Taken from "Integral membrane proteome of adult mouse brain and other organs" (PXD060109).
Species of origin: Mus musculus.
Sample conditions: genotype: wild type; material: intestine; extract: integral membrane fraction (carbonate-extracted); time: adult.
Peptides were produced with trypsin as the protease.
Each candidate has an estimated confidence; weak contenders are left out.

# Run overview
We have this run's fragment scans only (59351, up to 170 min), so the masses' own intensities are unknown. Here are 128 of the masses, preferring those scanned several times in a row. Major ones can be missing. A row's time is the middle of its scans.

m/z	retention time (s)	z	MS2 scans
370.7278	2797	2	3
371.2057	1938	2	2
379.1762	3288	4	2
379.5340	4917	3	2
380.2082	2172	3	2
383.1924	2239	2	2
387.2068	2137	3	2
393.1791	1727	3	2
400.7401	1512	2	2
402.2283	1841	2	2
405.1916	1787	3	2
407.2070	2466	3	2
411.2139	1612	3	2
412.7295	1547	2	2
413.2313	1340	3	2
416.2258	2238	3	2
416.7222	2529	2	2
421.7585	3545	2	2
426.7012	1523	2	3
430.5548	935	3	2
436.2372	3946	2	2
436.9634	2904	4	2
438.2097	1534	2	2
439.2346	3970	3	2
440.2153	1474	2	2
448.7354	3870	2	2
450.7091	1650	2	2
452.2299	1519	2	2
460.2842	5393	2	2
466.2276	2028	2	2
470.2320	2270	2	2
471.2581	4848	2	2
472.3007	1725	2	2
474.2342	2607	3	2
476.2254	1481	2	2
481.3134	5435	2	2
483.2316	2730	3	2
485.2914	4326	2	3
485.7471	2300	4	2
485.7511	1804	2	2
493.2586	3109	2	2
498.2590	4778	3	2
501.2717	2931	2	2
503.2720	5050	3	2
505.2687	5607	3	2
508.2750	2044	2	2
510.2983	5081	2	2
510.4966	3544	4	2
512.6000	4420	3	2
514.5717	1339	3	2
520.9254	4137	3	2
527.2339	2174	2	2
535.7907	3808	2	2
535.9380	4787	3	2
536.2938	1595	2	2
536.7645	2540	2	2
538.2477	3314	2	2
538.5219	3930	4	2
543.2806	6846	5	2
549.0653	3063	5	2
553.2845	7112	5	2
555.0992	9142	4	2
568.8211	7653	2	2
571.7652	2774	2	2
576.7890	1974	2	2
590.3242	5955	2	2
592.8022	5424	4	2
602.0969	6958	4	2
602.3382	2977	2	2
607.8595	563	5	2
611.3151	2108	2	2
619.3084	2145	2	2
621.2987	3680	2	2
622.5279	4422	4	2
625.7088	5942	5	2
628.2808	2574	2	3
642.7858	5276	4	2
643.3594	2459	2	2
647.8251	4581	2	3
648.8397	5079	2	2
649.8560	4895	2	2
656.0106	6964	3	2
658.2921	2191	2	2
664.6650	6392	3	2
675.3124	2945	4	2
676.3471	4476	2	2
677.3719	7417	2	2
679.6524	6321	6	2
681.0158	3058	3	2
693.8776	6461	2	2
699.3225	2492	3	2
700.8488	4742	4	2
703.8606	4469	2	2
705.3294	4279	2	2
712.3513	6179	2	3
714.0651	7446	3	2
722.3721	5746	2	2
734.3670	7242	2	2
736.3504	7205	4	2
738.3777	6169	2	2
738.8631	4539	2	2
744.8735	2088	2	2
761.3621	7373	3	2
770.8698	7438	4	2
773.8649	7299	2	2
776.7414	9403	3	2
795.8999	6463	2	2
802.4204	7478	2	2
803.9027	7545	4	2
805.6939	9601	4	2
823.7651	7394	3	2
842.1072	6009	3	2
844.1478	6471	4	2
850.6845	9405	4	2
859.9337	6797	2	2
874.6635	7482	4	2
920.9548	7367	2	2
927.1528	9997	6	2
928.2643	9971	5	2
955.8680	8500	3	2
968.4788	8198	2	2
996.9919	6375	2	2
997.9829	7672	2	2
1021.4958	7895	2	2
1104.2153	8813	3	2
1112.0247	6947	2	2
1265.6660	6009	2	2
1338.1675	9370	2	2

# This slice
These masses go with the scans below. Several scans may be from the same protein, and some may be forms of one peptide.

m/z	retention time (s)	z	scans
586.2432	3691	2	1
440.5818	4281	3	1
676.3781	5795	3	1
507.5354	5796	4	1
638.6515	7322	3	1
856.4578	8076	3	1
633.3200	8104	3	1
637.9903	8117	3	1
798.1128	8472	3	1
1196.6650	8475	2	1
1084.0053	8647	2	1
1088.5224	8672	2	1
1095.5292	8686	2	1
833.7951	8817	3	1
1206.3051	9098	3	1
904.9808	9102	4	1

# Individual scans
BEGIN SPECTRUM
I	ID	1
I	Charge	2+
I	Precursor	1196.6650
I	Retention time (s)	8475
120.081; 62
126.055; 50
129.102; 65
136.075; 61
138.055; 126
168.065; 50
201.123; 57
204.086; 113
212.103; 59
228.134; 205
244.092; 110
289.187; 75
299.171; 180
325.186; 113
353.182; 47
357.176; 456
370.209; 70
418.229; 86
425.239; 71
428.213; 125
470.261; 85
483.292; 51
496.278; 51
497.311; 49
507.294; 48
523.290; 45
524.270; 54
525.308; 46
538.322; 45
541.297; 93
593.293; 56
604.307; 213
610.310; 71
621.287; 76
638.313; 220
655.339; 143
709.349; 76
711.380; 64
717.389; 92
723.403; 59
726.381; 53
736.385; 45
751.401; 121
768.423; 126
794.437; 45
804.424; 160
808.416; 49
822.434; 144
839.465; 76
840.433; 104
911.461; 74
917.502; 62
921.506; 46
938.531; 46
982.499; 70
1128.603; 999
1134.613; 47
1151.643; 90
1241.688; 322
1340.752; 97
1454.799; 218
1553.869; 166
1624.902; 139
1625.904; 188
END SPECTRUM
Identified fragments:
y_3 +AAK 289.19
y_4 +E 418.23
y_5 +W 604.31
y_6 +L 717.39
y_7 +S 804.42
y_8 +L 917.50
y_10 +PN 1128.60
y_11 +I 1241.69
y_12 +V 1340.75
y_13 +N 1454.80
y_14 +V 1553.87
y_15 +A 1624.90
b_2 +LN 228.13
b_3 +E 357.18
b_4 +I 470.26
b_5 +A 541.30
b_6 +N 655.34
b_7 +L 768.42
b_8 +A 839.47
b_9 +V 938.53
b_11 +NV 1151.64
y_1-H2O 129.10
y_2-NH3 201.12
b_5-H2O 523.29
b_5-NH3 524.27
b_6-NH3 638.31
b_7-NH3 751.40
b_8-NH3 822.43
b_9-NH3 921.51
b_11-NH3 1134.61
int(PN) 212.10
int(NE) 244.09
int(IAN) 299.17
int(IPN) 325.19
int(ANLA) 370.21
int(NEIA) 428.21
int(PNLSLW) 711.38
y_15 isotope 1625.90
Putative IDs:
1. LNEIANLAVNVIPNLSLWEAAK: very high
Protein: UDP-glucuronosyltransferase 2A3 (Ugt2a3, Q8BWQ1)

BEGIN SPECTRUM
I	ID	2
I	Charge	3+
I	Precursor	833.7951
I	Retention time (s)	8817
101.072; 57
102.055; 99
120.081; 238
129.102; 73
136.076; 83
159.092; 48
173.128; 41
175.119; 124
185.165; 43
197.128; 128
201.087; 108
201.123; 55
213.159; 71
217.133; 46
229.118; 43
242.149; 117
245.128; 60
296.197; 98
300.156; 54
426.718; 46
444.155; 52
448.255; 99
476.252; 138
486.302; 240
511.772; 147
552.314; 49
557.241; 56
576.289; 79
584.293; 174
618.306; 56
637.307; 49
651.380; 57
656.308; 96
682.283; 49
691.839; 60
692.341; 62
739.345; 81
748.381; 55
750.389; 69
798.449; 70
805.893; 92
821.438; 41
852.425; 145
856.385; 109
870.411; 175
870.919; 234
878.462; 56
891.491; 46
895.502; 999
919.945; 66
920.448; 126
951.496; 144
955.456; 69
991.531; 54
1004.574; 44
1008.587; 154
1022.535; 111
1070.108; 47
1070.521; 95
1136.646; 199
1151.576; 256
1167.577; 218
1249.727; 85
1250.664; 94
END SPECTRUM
Identified fragments:
y_1 +R 175.12
y_4 +YTL 552.31
y_5 +V 651.38
y_6 +F 798.45
y_7 +P 895.50
y_7++ 448.26
y_8 +I 1008.59
y_9 +Q 1136.65
y_10 +L 1249.73
b_2 +PV 197.13
b_3 +V 296.20
b_7 739.35
b_8 +L 852.43
b_9 +V 951.50
b_10 +A 1022.54
b_11 +E 1151.58
int(LV-CO) 185.17
int(AE) 201.09
int(EV-CO) 201.12
int(LV) 213.16
int(PF-CO) 217.13
int(EV) 229.12
int(LQ) 242.15
int(PF) 245.13
int(GEL) 300.16
int(PC(+57.02)GE) 444.16
int(PC(+57.02)GEL) 557.24
int(PC(+57.02)GELV) 656.31
Q immonium 101.07
E immonium 102.06
F immonium 120.08
Y immonium 136.08
Putative IDs:
1. PVVPC(+57.02)GELVAEVLQIPFVYTLR: very high
Protein: UDP-glucuronosyltransferase 2A3 (Ugt2a3, Q8BWQ1)

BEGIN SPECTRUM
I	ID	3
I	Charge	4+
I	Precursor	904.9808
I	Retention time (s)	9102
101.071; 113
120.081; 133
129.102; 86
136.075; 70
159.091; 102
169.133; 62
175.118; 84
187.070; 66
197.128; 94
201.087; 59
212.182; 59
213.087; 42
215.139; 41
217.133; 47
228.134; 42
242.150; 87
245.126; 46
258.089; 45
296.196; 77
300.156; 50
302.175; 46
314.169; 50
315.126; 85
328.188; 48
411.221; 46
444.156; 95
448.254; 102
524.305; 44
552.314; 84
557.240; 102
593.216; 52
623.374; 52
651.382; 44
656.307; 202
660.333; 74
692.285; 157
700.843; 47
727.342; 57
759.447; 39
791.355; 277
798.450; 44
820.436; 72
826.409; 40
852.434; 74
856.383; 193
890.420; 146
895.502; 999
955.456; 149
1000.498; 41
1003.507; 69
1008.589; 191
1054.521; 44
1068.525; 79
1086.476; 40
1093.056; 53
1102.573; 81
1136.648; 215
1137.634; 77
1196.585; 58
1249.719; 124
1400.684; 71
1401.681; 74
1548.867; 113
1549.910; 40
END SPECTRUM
Against scan 2, this peptide measures about 1117.53 Da heavier. The peaks in common include that scan's y_4, y_5, y_6, y_7, y_7++, y_8, y_9 and y_10.
Identified fragments:
y_1 +R 175.12
y_4 +YTL 552.31
y_5 +V 651.38
y_6 +F 798.45
y_7 +P 895.50
y_7++ 448.25
y_8 +I 1008.59
y_9 +Q 1136.65
y_10 +L 1249.72
y_13 +AEV 1548.87
y_19++ 1102.57
b_2 +DA 187.07
b_3 +Q 315.13
b_5 +YD 593.22
b_6 +V 692.29
b_7 +V 791.36
b_8 +V 890.42
b_9 +I 1003.51
int(PV-CO) 169.13
int(PV) 197.13
int(AE) 201.09
int(DP) 213.09
int(TL) 215.14
int(PF-CO) 217.13
int(LQ) 242.15
int(PF) 245.13
int(PC(+57.02)) 258.09
int(PVV) 296.20
int(GEL) 300.16
int(DVV) 314.17
int(VID) 328.19
int(DPVV) 411.22
int(PC(+57.02)GE) 444.16
int(PC(+57.02)GEL) 557.24
int(PC(+57.02)GELV) 656.31
Q immonium 101.07
F immonium 120.08
Y immonium 136.08
Putative IDs:
1. DAQYDVVVIDPVVPC(+57.02)GELVAEVLQIPFVYTLR: very high
Protein: UDP-glucuronosyltransferase 2A3 (Ugt2a3, Q8BWQ1)

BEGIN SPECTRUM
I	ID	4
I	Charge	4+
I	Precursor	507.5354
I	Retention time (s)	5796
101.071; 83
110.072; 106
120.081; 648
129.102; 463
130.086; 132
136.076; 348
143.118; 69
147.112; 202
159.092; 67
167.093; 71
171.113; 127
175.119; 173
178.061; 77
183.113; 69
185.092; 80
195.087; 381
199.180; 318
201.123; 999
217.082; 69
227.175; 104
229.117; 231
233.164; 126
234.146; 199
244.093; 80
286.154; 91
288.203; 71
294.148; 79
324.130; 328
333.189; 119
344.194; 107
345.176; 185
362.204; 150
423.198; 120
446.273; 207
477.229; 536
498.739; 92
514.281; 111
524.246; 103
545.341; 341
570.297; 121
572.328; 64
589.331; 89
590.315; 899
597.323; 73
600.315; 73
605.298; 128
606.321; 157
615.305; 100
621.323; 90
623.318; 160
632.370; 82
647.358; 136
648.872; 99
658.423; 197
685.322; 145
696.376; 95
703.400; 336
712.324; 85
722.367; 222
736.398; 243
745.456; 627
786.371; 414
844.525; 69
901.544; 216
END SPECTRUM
Identified fragments:
y_1 +K 147.11
y_2 +S 234.15
y_3 +Q 362.20
y_4 +D 477.23
y_5 +I 590.32
y_6 +I 703.40
b_2 +GH 195.09
b_3 +E 324.13
b_4 +V 423.20
b_5 +T 524.25
b_6 +V 623.32
b_7 +L 736.40
b_9++ +KY 514.28
b_11++ +PS 606.32
y_1-H2O 129.10
y_1-NH3 130.09
y_3-H2O 344.19
y_3-NH3 345.18
b_6-H2O 605.30
b_11-H2O++ 597.32
a_2 167.09
Q immonium 101.07
H immonium 110.07
Y immonium 136.08
Putative IDs:
1. GHEVTVLKYPSIIIDQSK: very high
Protein: UDP-glucuronosyltransferase 2A3 (Ugt2a3, Q8BWQ1)
Further peaks fit a co-eluting peptide: LGVSLVLSAR, 2+, precursor 507.82. Ions: b_2 171.11, y_1 175.12, y_3 333.19, y_4 446.27, y_5 545.34, y_6 658.42, y_7 745.46, y_8 844.53, y_9 901.54

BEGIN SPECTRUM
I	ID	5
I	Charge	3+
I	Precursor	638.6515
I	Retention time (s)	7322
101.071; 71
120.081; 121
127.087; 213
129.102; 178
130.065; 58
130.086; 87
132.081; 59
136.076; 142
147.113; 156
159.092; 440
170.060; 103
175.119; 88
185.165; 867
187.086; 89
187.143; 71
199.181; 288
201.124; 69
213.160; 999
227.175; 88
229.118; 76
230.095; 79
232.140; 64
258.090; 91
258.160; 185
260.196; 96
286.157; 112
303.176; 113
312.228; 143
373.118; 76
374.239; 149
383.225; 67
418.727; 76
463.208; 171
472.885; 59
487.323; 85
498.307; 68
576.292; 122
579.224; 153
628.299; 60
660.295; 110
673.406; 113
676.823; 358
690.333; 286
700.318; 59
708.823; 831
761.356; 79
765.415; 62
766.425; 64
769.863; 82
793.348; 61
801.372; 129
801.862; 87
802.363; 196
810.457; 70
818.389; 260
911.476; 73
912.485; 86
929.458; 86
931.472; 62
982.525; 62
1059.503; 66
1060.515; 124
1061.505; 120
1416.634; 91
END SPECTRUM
Identified fragments:
y_1 +K 147.11
y_2 +L 260.20
y_3 +N 374.24
y_4 +L 487.32
y_5 +W 673.41
y_6 +H 810.46
y_10++ 660.30
y_11 +P 1416.63
y_11++ 708.82
y_12++ +W 801.86
b_2 +VL 213.16
b_3 +V 312.23
b_4 +W 498.31
y_1-H2O 129.10
y_1-NH3 130.09
y_10-CH4SO++ 628.30
y_11-CH4SO++ 676.82
y_12-CH4SO++ 769.86
y_12-NH3++ 793.35
a_2 185.17
int(PC(+57.02)-CO) 230.10
int(PC(+57.02)) 258.09
int(VW-CO) 258.16
int(VW) 286.16
int(PC(+57.02)D) 373.12
W immonium 159.09
Putative IDs:
1. VLVWPC(+57.02)DM(+15.99)SHWLNLK: very high
Protein: UDP-glucuronosyltransferase 2A3 (Ugt2a3, Q8BWQ1)
Further peaks fit a co-eluting peptide: TPAILEASAGAIQNLC(+57.02)AGR, 3+, precursor 638.34. Ions: y_1 175.12, y_2 232.14, y_3 303.18, b_4 383.23, y_4 463.21, y_5 576.29, y_6 690.33, y_7 818.39, b_10 911.48, y_8 931.47, b_11 982.53

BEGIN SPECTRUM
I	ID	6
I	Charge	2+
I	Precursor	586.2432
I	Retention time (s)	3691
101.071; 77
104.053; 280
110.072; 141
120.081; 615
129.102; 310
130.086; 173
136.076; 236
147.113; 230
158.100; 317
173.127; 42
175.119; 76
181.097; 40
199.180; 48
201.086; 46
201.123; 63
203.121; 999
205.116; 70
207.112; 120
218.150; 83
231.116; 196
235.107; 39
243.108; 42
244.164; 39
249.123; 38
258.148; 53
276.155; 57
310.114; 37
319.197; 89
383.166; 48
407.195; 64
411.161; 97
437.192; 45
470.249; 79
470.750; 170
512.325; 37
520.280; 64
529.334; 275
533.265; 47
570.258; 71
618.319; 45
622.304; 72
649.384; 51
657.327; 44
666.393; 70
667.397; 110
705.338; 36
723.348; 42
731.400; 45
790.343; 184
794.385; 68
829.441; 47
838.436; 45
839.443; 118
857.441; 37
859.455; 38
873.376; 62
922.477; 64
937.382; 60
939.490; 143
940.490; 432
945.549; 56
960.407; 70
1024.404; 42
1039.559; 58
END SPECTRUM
Identified fragments:
y_1 +K 147.11
y_2 +E 276.16
y_3 +M 407.20
y_4 +Y 570.26
y_6 +GY 790.34
y_7 +M(+15.99) 937.38
y_8 +S 1024.40
b_2 +FS 235.11
y_1-H2O 129.10
y_1-NH3 130.09
y_2-H2O 258.15
y_7-CH4SO 873.38
y_8-CH4SO 960.41
a_2 207.11
M immonium 104.05
F immonium 120.08
Y immonium 136.08
Putative IDs:
1. FSM(+15.99)GYYMEK: very high
Protein: UDP-glucuronosyltransferase 2A3 (Ugt2a3, Q8BWQ1)

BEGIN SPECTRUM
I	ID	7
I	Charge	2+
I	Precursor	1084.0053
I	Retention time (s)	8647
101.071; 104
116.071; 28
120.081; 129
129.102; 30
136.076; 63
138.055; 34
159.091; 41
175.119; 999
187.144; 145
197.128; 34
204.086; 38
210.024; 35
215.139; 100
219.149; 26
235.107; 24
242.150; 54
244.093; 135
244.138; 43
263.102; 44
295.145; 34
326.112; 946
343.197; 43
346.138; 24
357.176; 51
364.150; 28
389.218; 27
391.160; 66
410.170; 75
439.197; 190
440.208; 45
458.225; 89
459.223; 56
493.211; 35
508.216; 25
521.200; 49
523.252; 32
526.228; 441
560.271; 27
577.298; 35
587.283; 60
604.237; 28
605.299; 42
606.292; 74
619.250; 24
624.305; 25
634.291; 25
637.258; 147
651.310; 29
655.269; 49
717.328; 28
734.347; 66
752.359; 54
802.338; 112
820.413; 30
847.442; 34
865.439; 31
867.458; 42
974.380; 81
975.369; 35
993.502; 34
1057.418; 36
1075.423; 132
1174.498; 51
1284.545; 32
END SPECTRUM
Identified fragments:
y_1 +R 175.12
y_2 +C(+47.98) 326.11
y_3 +I 439.20
y_4 +S 526.23
y_5 +E 655.27
y_6 +F 802.34
y_8 +GD 974.38
y_9 +T 1075.42
y_10 +V 1174.50
b_2 +TL 215.14
b_3 +Q 343.20
b_4 +D 458.23
b_6 +FF 752.36
b_7 +L 865.44
b_8 +Q 993.50
y_4-H2O 508.22
y_5-H2O 637.26
y_9-H2O 1057.42
y_11-H2O 1284.55
b_2-H2O 197.13
b_4-H2O 440.21
b_5-H2O 587.28
b_6-H2O 734.35
b_7-H2O 847.44
a_2 187.14
int(DF-CO) 235.11
int(LQ) 242.15
int(QD) 244.09
int(DF) 263.10
int(FF) 295.15
int(FES-H2O) 346.14
int(LQD) 357.18
int(FES) 364.15
int(FLQ) 389.22
int(QDF) 391.16
int(DFF) 410.17
int(DFFL) 523.25
Q immonium 101.07
F immonium 120.08
Putative IDs:
1. TLQDFFLQVTGDFESIC(+47.98)R: high
Protein: UDP-glucuronosyltransferase 2A3 (Ugt2a3, Q8BWQ1)

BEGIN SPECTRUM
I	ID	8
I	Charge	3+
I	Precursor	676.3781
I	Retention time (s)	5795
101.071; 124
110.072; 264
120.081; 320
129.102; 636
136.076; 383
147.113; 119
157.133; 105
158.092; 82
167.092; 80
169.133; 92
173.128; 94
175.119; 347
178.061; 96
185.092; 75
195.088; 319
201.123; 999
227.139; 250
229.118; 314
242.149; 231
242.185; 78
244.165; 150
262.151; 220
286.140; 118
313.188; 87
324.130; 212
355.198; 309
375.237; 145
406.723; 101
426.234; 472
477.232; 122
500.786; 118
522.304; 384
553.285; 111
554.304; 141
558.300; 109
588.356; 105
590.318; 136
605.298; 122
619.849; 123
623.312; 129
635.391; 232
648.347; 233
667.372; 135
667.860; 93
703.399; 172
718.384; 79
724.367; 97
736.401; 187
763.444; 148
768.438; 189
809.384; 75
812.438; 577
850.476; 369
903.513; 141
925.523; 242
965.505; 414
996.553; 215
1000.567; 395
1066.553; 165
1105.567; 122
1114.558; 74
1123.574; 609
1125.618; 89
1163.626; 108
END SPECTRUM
Same neutral mass as scan 4, in a different charge state and at about the same time. Recurring here: scan 4's b_2, b_3, b_6, b_7, y_1, y_4, y_5 and y_6.
Identified fragments:
y_1 +K 147.11
y_4 +DQS 477.23
y_5 +I 590.32
y_6 +I 703.40
y_8 +SI 903.51
y_9 +P 1000.57
y_9++ 500.79
y_10 +Y 1163.63
b_2 +GH 195.09
b_3 +E 324.13
b_6 +VTV 623.31
b_7 +L 736.40
y_1-H2O 129.10
b_6-H2O 605.30
b_7-H2O 718.38
b_10-NH3++ 554.30
a_2 167.09
Q immonium 101.07
H immonium 110.07
Y immonium 136.08
Putative IDs:
1. GHEVTVLKYPSIIIDQSK: very high
Protein: UDP-glucuronosyltransferase 2A3 (Ugt2a3, Q8BWQ1)
Further peaks fit a co-eluting peptide: DLGTDSQIFISR, 2+, precursor 676.35. Ions: y_1 175.12, b_2 229.12, y_2 262.15, b_3 286.14, y_3 375.24, y_4 522.30, y_5 635.39, y_6 763.44, y_7 850.48, y_8 965.51, y_9 1066.55, y_10 1123.57

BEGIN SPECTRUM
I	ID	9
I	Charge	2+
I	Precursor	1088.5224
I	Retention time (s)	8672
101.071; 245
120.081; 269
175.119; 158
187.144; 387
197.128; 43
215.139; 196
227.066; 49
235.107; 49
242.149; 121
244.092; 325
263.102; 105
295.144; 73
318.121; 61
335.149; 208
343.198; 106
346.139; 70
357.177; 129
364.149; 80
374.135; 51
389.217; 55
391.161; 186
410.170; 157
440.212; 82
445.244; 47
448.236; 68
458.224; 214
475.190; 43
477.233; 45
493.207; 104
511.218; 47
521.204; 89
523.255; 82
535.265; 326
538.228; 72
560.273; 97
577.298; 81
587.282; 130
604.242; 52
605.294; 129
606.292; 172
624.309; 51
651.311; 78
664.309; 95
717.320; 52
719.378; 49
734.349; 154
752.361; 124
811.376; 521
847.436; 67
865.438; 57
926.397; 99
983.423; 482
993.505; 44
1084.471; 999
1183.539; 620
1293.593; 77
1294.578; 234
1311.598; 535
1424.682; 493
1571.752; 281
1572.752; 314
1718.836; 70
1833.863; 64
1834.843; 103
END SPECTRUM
Against scan 7, this peptide measures about 9.03 Da heavier. Shared peaks include scan 7's b_2, b_3, b_4, b_6, b_7, b_8 and y_1. Moved by the same mass: that scan's y_2 to 335.15, y_3 to 448.24, y_4 to 535.27, y_5 to 664.31, y_6 to 811.38.
Identified fragments:
y_1 +R 175.12
y_2 +C(+57.02) 335.15
y_3 +I 448.24
y_4 +S 535.27
y_5 +E 664.31
y_6 +F 811.38
y_7 +D 926.40
y_8 +G 983.42
y_9 +T 1084.47
y_10 +V 1183.54
y_11 +Q 1311.60
y_12 +L 1424.68
y_13 +F 1571.75
b_2 +TL 215.14
b_3 +Q 343.20
b_4 +D 458.22
b_5 +F 605.29
b_6 +F 752.36
b_7 +L 865.44
b_8 +Q 993.51
y_2-NH3 318.12
y_11-H2O 1293.59
y_11-NH3 1294.58
b_2-H2O 197.13
b_4-H2O 440.21
b_5-H2O 587.28
b_6-H2O 734.35
b_7-H2O 847.44
a_2 187.14
a_5 577.30
int(DF-CO) 235.11
int(LQ) 242.15
int(QD) 244.09
int(DF) 263.10
int(FF) 295.14
int(FES-H2O) 346.14
int(LQD) 357.18
int(FES) 364.15
int(FLQ) 389.22
int(QDF) 391.16
int(DFF) 410.17
int(FESI) 477.23
int(DFFL) 523.26
int(QDFF) 538.23
Q immonium 101.07
F immonium 120.08
y_13 isotope 1572.75
Putative IDs:
1. TLQDFFLQVTGDFESIC(+57.02)R: very high
Protein: UDP-glucuronosyltransferase 2A3 (Ugt2a3, Q8BWQ1)

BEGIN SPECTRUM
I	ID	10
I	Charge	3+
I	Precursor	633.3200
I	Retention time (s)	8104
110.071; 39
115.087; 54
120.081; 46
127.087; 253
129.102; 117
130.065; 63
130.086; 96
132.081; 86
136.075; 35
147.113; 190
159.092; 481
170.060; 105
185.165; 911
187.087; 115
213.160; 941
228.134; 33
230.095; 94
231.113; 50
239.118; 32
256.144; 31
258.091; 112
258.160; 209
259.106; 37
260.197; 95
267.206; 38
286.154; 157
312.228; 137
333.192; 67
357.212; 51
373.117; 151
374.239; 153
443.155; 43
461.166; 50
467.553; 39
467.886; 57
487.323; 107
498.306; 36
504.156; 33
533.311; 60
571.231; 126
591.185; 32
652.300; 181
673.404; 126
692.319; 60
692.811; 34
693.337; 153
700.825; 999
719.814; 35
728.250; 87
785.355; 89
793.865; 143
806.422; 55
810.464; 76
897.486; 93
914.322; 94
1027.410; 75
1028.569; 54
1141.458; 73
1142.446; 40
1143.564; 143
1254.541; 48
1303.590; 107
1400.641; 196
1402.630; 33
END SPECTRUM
Compared with scan 5, the neutral mass is about 15.99 Da lighter. Recurring here: that scan's b_3, b_4, y_1, y_2, y_3, y_4, y_5 and y_6. Shifted by that mass, divided by the ion's charge: that scan's y_10++ to 652.30, y_11 to 1400.64, y_11++ to 700.83, y_12++ to 793.87.
Identified fragments:
y_1 +K 147.11
y_2 +L 260.20
y_3 +N 374.24
y_4 +L 487.32
y_5 +W 673.40
y_6 +H 810.46
y_7 +S 897.49
y_9 +DM 1143.56
y_10 +C(+57.02) 1303.59
y_10++ 652.30
y_11 +P 1400.64
y_11++ 700.83
y_12++ +W 793.87
b_2 +VL 213.16
b_3 +V 312.23
b_4 +W 498.31
y_1-H2O 129.10
y_1-NH3 130.09
y_3-NH3 357.21
y_11-NH3++ 692.32
y_12-NH3++ 785.36
a_2 185.17
int(LN) 228.13
int(PC(+57.02)-CO) 230.10
int(PC(+57.02)) 258.09
int(VW-CO) 258.16
int(VW) 286.15
int(PC(+57.02)D) 373.12
int(PC(+57.02)DM) 504.16
int(PC(+57.02)DMS) 591.19
int(PC(+57.02)DMSH) 728.25
H immonium 110.07
W immonium 159.09
Putative IDs:
1. VLVWPC(+57.02)DMSHWLNLK: very high
Protein: UDP-glucuronosyltransferase 2A3 (Ugt2a3, Q8BWQ1)

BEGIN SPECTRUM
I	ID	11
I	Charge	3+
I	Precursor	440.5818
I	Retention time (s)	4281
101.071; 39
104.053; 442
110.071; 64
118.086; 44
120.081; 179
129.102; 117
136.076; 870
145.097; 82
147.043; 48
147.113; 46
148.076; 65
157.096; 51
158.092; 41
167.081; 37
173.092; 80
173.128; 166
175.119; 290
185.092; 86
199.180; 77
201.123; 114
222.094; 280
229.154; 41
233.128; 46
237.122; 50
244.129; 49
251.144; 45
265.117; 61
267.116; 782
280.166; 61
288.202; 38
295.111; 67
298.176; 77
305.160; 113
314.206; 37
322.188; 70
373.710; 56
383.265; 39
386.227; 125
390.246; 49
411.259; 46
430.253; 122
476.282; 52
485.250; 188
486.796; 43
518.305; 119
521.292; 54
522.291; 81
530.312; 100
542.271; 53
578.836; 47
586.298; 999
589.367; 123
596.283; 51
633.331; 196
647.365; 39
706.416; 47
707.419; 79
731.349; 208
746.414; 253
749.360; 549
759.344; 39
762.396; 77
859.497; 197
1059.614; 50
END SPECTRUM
Identified fragments:
y_1 +R 175.12
y_3 +SK 390.25
y_4 +Q 518.31
y_5 +D 633.33
y_6 +I 746.41
y_6++ 373.71
y_7 +I 859.50
y_7++ 430.25
y_8++ +I 486.80
y_9 +S 1059.61
y_9++ 530.31
y_10++ +P 578.84
y_10+++ 386.23
y_1-NH3 158.09
y_4-NH3++ 251.14
a_2 233.13
int(PSI-H2O) 280.17
int(PSI) 298.18
int(SII) 314.21
int(PSII) 411.26
Q immonium 101.07
Y immonium 136.08
Putative IDs:
1. YPSIIIDQSKR: very high
Protein: UDP-glucuronosyltransferase 2A3 (Ugt2a3, Q8BWQ1)

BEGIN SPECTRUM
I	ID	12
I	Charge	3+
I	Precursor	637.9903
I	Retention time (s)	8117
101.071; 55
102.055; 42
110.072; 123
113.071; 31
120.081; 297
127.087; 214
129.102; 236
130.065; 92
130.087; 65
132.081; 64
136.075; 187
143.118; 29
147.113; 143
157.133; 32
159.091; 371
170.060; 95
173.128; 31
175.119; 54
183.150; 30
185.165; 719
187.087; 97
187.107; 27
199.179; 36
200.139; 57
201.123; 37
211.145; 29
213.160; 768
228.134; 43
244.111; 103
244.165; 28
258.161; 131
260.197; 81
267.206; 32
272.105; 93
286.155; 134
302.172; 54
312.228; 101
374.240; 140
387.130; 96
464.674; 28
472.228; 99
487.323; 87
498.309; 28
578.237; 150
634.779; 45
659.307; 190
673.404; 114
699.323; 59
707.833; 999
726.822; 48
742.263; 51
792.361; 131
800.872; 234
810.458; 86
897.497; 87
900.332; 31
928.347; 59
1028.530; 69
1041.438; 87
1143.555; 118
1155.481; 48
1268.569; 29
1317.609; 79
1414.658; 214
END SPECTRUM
Relative to scan 10, the neutral mass is about 14.01 Da heavier. Recurring here: that scan's y_1, y_2, y_3, y_4, y_5, y_6, y_7 and y_9. Moved by the same mass, divided by the ion's charge: that scan's y_10 to 1317.61, y_10++ to 659.31, y_11 to 1414.66, y_11++ to 707.83, y_12++ to 800.87.
Identified fragments:
y_1 +K 147.11
y_2 +L 260.20
y_3 +N 374.24
y_4 +L 487.32
y_4++ 244.17
y_5 +W 673.40
y_6 +H 810.46
y_7 +S 897.50
y_8 +M 1028.53
y_9 +D 1143.56
y_10 +C(+71.04) 1317.61
y_10++ 659.31
y_11 +P 1414.66
y_11++ 707.83
y_12++ +W 800.87
b_2 +VL 213.16
b_3 +V 312.23
b_4 +W 498.31
y_1-H2O 129.10
y_1-NH3 130.09
y_11-NH3++ 699.32
y_12-NH3++ 792.36
a_2 185.17
int(LN-CO) 200.14
int(LN) 228.13
int(PC(+71.04)-CO) 244.11
int(VW-CO) 258.16
int(PC(+71.04)) 272.11
int(VW) 286.16
int(PC(+71.04)D) 387.13
int(PC(+71.04)DMSH) 742.26
H immonium 110.07
W immonium 159.09
Putative IDs:
1. VLVWPC(+71.04)DMSHWLNLK: high
Protein: UDP-glucuronosyltransferase 2A3 (Ugt2a3, Q8BWQ1)

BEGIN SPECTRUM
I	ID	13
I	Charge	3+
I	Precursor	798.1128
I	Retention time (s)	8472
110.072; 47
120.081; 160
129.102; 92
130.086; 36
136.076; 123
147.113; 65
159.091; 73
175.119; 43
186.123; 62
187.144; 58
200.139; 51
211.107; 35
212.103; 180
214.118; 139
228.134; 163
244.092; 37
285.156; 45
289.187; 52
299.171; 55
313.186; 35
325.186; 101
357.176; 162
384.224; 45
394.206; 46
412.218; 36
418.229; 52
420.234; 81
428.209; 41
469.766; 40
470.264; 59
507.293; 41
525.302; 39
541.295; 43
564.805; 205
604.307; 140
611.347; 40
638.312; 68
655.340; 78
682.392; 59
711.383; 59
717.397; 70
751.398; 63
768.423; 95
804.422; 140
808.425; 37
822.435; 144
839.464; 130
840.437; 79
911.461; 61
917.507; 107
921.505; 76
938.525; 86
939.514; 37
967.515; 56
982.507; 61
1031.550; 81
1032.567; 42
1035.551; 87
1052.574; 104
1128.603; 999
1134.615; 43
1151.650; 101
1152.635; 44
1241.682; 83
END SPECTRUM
Same neutral mass as scan 1, in a different charge state and at about the same time. The peaks in common include scan 1's y_3, y_4, y_5, y_6, y_7, y_8, y_10 and y_11.
Identified fragments:
y_1 +K 147.11
y_3 +AA 289.19
y_4 +E 418.23
y_5 +W 604.31
y_6 +L 717.40
y_7 +S 804.42
y_8 +L 917.51
y_9 +N 1031.55
y_10 +P 1128.60
y_10++ 564.81
y_11 +I 1241.68
b_2 +LN 228.13
b_3 +E 357.18
b_4 +I 470.26
b_5 +A 541.30
b_6 +N 655.34
b_7 +L 768.42
b_8 +A 839.46
b_9 +V 938.53
b_10 +N 1052.57
b_11 +V 1151.65
y_1-H2O 129.10
y_1-NH3 130.09
y_7-NH3++ 394.21
b_2-NH3 211.11
b_6-NH3 638.31
b_7-NH3 751.40
b_8-NH3 822.44
b_9-NH3 921.51
b_10-NH3 1035.55
b_11-NH3 1134.62
a_2 200.14
int(VN-CO) 186.12
int(PN) 212.10
int(VN) 214.12
int(NE) 244.09
int(AVN) 285.16
int(IAN) 299.17
int(VNV) 313.19
int(IPN) 325.19
int(AVNV) 384.22
int(PNLS) 412.22
int(PNLSL) 525.30
int(PNLSLW) 711.38
W immonium 159.09
Putative IDs:
1. LNEIANLAVNVIPNLSLWEAAK: very high
Protein: UDP-glucuronosyltransferase 2A3 (Ugt2a3, Q8BWQ1)

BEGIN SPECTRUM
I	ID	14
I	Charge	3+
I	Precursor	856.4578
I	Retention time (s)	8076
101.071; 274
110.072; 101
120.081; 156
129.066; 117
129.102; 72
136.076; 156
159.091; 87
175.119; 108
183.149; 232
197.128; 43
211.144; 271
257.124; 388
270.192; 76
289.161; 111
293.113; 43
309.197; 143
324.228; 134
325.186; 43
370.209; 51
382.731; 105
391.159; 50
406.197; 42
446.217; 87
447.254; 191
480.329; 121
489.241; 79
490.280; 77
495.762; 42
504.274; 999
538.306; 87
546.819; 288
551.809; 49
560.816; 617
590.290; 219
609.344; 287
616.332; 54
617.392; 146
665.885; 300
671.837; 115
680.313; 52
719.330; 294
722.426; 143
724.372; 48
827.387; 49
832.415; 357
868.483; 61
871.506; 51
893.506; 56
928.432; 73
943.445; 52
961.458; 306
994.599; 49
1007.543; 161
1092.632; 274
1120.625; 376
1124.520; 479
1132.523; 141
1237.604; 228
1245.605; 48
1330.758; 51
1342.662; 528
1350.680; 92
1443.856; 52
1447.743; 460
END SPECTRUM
Identified fragments:
y_1 +R 175.12
y_2 +N 289.16
y_4 +AE 489.24
y_5 +T 590.29
y_6 +E 719.33
y_7 +I 832.42
y_8 +E 961.46
y_9 +Y 1124.52
y_10 +L 1237.60
y_11 +L 1350.68
y_12 +P 1447.74
y_12++ 724.37
b_2 +RI 270.19
b_4 +PL 480.33
b_5 +H 617.39
b_5++ 309.20
b_6++ +F 382.73
b_7 +E 893.51
b_7++ 447.25
b_8 +N 1007.54
b_8++ 504.27
b_9 +I 1120.63
b_9++ 560.82
b_10++ +P 609.34
b_11 +L 1330.76
b_11++ 665.89
b_12 +L 1443.86
b_12++ 722.43
b_14++ +YE 868.48
y_8-H2O 943.45
b_8-NH3++ 495.76
b_9-H2O++ 551.81
a_9 1092.63
int(IP-CO) 183.15
int(IP) 211.14
int(YE) 293.11
int(IPL) 324.23
int(NIP) 325.19
int(FEN) 391.16
int(LYE) 406.20
int(PLLYE) 616.33
H immonium 110.07
F immonium 120.08
Y immonium 136.08
Putative IDs:
1. RIPLHFENIPLLYEIETAENR: very high
Protein: UDP-glucuronosyltransferase 2A3 (Ugt2a3, Q8BWQ1)

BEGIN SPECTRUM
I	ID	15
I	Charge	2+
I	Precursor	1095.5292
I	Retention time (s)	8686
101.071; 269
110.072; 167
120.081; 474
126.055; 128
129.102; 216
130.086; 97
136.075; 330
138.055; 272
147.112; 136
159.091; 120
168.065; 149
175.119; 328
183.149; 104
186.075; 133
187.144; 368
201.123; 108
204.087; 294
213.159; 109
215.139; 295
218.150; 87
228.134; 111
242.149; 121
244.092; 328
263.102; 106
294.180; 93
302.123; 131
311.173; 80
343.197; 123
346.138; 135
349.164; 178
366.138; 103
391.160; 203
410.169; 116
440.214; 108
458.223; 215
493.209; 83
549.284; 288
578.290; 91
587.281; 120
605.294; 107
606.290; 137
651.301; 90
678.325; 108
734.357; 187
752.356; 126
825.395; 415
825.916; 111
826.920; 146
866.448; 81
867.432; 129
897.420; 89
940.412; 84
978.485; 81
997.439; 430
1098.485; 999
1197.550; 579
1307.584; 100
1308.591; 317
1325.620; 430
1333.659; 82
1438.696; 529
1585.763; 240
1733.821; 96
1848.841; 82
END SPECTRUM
Against scan 9, the neutral mass is about 14.01 Da heavier. Recurring here: that scan's b_2, b_3, b_4, b_5, b_6 and y_1. Shifted by that mass: scan 9's y_2 to 349.16, y_4 to 549.28, y_5 to 678.33, y_6 to 825.40, y_7 to 940.41.
Identified fragments:
y_1 +R 175.12
y_2 +C(+71.04) 349.16
y_4 +SI 549.28
y_5 +E 678.33
y_6 +F 825.40
y_7 +D 940.41
y_8 +G 997.44
y_9 +T 1098.49
y_10 +V 1197.55
y_11 +Q 1325.62
y_12 +L 1438.70
y_13 +F 1585.76
b_2 +TL 215.14
b_3 +Q 343.20
b_4 +D 458.22
b_5 +F 605.29
b_6 +F 752.36
y_11-H2O 1307.58
y_11-NH3 1308.59
b_4-H2O 440.21
b_5-H2O 587.28
b_6-H2O 734.36
a_2 187.14
int(VT) 201.12
int(QV) 228.13
int(LQ) 242.15
int(QD) 244.09
int(DF) 263.10
int(QDF) 391.16
int(DFF) 410.17
Q immonium 101.07
F immonium 120.08
Putative IDs:
1. TLQDFFLQVTGDFESIC(+71.04)R: high
Protein: UDP-glucuronosyltransferase 2A3 (Ugt2a3, Q8BWQ1)

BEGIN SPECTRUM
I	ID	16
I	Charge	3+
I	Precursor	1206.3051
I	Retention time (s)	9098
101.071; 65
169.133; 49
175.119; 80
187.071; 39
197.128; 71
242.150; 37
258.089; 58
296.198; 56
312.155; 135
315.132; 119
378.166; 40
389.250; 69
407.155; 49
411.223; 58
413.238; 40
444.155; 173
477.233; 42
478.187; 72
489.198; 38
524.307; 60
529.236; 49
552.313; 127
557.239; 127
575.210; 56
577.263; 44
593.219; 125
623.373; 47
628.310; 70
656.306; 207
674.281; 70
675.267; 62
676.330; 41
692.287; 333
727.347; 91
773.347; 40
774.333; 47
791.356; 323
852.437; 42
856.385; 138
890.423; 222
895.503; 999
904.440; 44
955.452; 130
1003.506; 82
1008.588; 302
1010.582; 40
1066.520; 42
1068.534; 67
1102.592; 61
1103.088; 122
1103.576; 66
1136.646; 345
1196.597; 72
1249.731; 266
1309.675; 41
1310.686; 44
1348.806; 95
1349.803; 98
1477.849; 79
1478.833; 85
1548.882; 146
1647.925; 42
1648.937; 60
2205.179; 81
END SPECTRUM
The same neutral mass as scan 3, at another charge and at about the same time. The peaks in common include that scan's y_1, y_4, y_7, y_8, y_9, y_10, y_13 and y_19++.
Identified fragments:
y_1 +R 175.12
y_3 +TL 389.25
y_4 +Y 552.31
y_7 +PFV 895.50
y_8 +I 1008.59
y_9 +Q 1136.65
y_10 +L 1249.73
y_11 +V 1348.81
y_12 +E 1477.85
y_13 +A 1548.88
y_19++ 1102.59
b_2 +DA 187.07
b_3 +Q 315.13
b_5 +YD 593.22
b_6 +V 692.29
b_7 +V 791.36
b_8 +V 890.42
b_9 +I 1003.51
b_5-H2O 575.21
b_6-H2O 674.28
b_6-NH3 675.27
b_7-H2O 773.35
b_7-NH3 774.33
int(PV-CO) 169.13
int(PV) 197.13
int(LQ) 242.15
int(PC(+57.02)) 258.09
int(PVV) 296.20
int(DPV) 312.16
int(YDV) 378.17
int(QYD) 407.16
int(DPVV) 411.22
int(DVVV) 413.24
int(PC(+57.02)GE) 444.16
int(YDVV) 477.23
int(PC(+57.02)GEL) 557.24
int(PC(+57.02)GELV) 656.31
Q immonium 101.07
y_19++ isotope 1103.09
y_11 isotope 1349.80
Putative IDs:
1. DAQYDVVVIDPVVPC(+57.02)GELVAEVLQIPFVYTLR: very high
Protein: UDP-glucuronosyltransferase 2A3 (Ugt2a3, Q8BWQ1)

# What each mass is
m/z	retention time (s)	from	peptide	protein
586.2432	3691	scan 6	FSM(+15.99)GYYMEK	Ugt2a3
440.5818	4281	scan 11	YPSIIIDQSKR	Ugt2a3
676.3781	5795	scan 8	GHEVTVLKYPSIIIDQSK	Ugt2a3
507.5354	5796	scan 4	GHEVTVLKYPSIIIDQSK	Ugt2a3
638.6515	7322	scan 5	VLVWPC(+57.02)DM(+15.99)SHWLNLK	Ugt2a3
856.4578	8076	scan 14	RIPLHFENIPLLYEIETAENR	Ugt2a3
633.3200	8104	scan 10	VLVWPC(+57.02)DMSHWLNLK	Ugt2a3
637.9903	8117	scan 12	VLVWPC(+71.04)DMSHWLNLK	Ugt2a3
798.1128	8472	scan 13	LNEIANLAVNVIPNLSLWEAAK	Ugt2a3
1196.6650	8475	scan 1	LNEIANLAVNVIPNLSLWEAAK	Ugt2a3
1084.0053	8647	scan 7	TLQDFFLQVTGDFESIC(+47.98)R	Ugt2a3
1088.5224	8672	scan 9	TLQDFFLQVTGDFESIC(+57.02)R	Ugt2a3
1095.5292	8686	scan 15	TLQDFFLQVTGDFESIC(+71.04)R	Ugt2a3
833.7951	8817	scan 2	PVVPC(+57.02)GELVAEVLQIPFVYTLR	Ugt2a3
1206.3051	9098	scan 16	DAQYDVVVIDPVVPC(+57.02)GELVAEVLQIPFVYTLR	Ugt2a3
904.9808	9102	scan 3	DAQYDVVVIDPVVPC(+57.02)GELVAEVLQIPFVYTLR	Ugt2a3

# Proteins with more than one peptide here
- Scans 1, 2, 3, 4, 5, 6, 7, 8, 9, 10, 11, 12, 13, 14, 15 and 16: 9 peptides of UDP-glucuronosyltransferase 2A3 (Ugt2a3, Q8BWQ1). These scans cover residues 26-40, 50-128 and 142-182 of its 534 residues.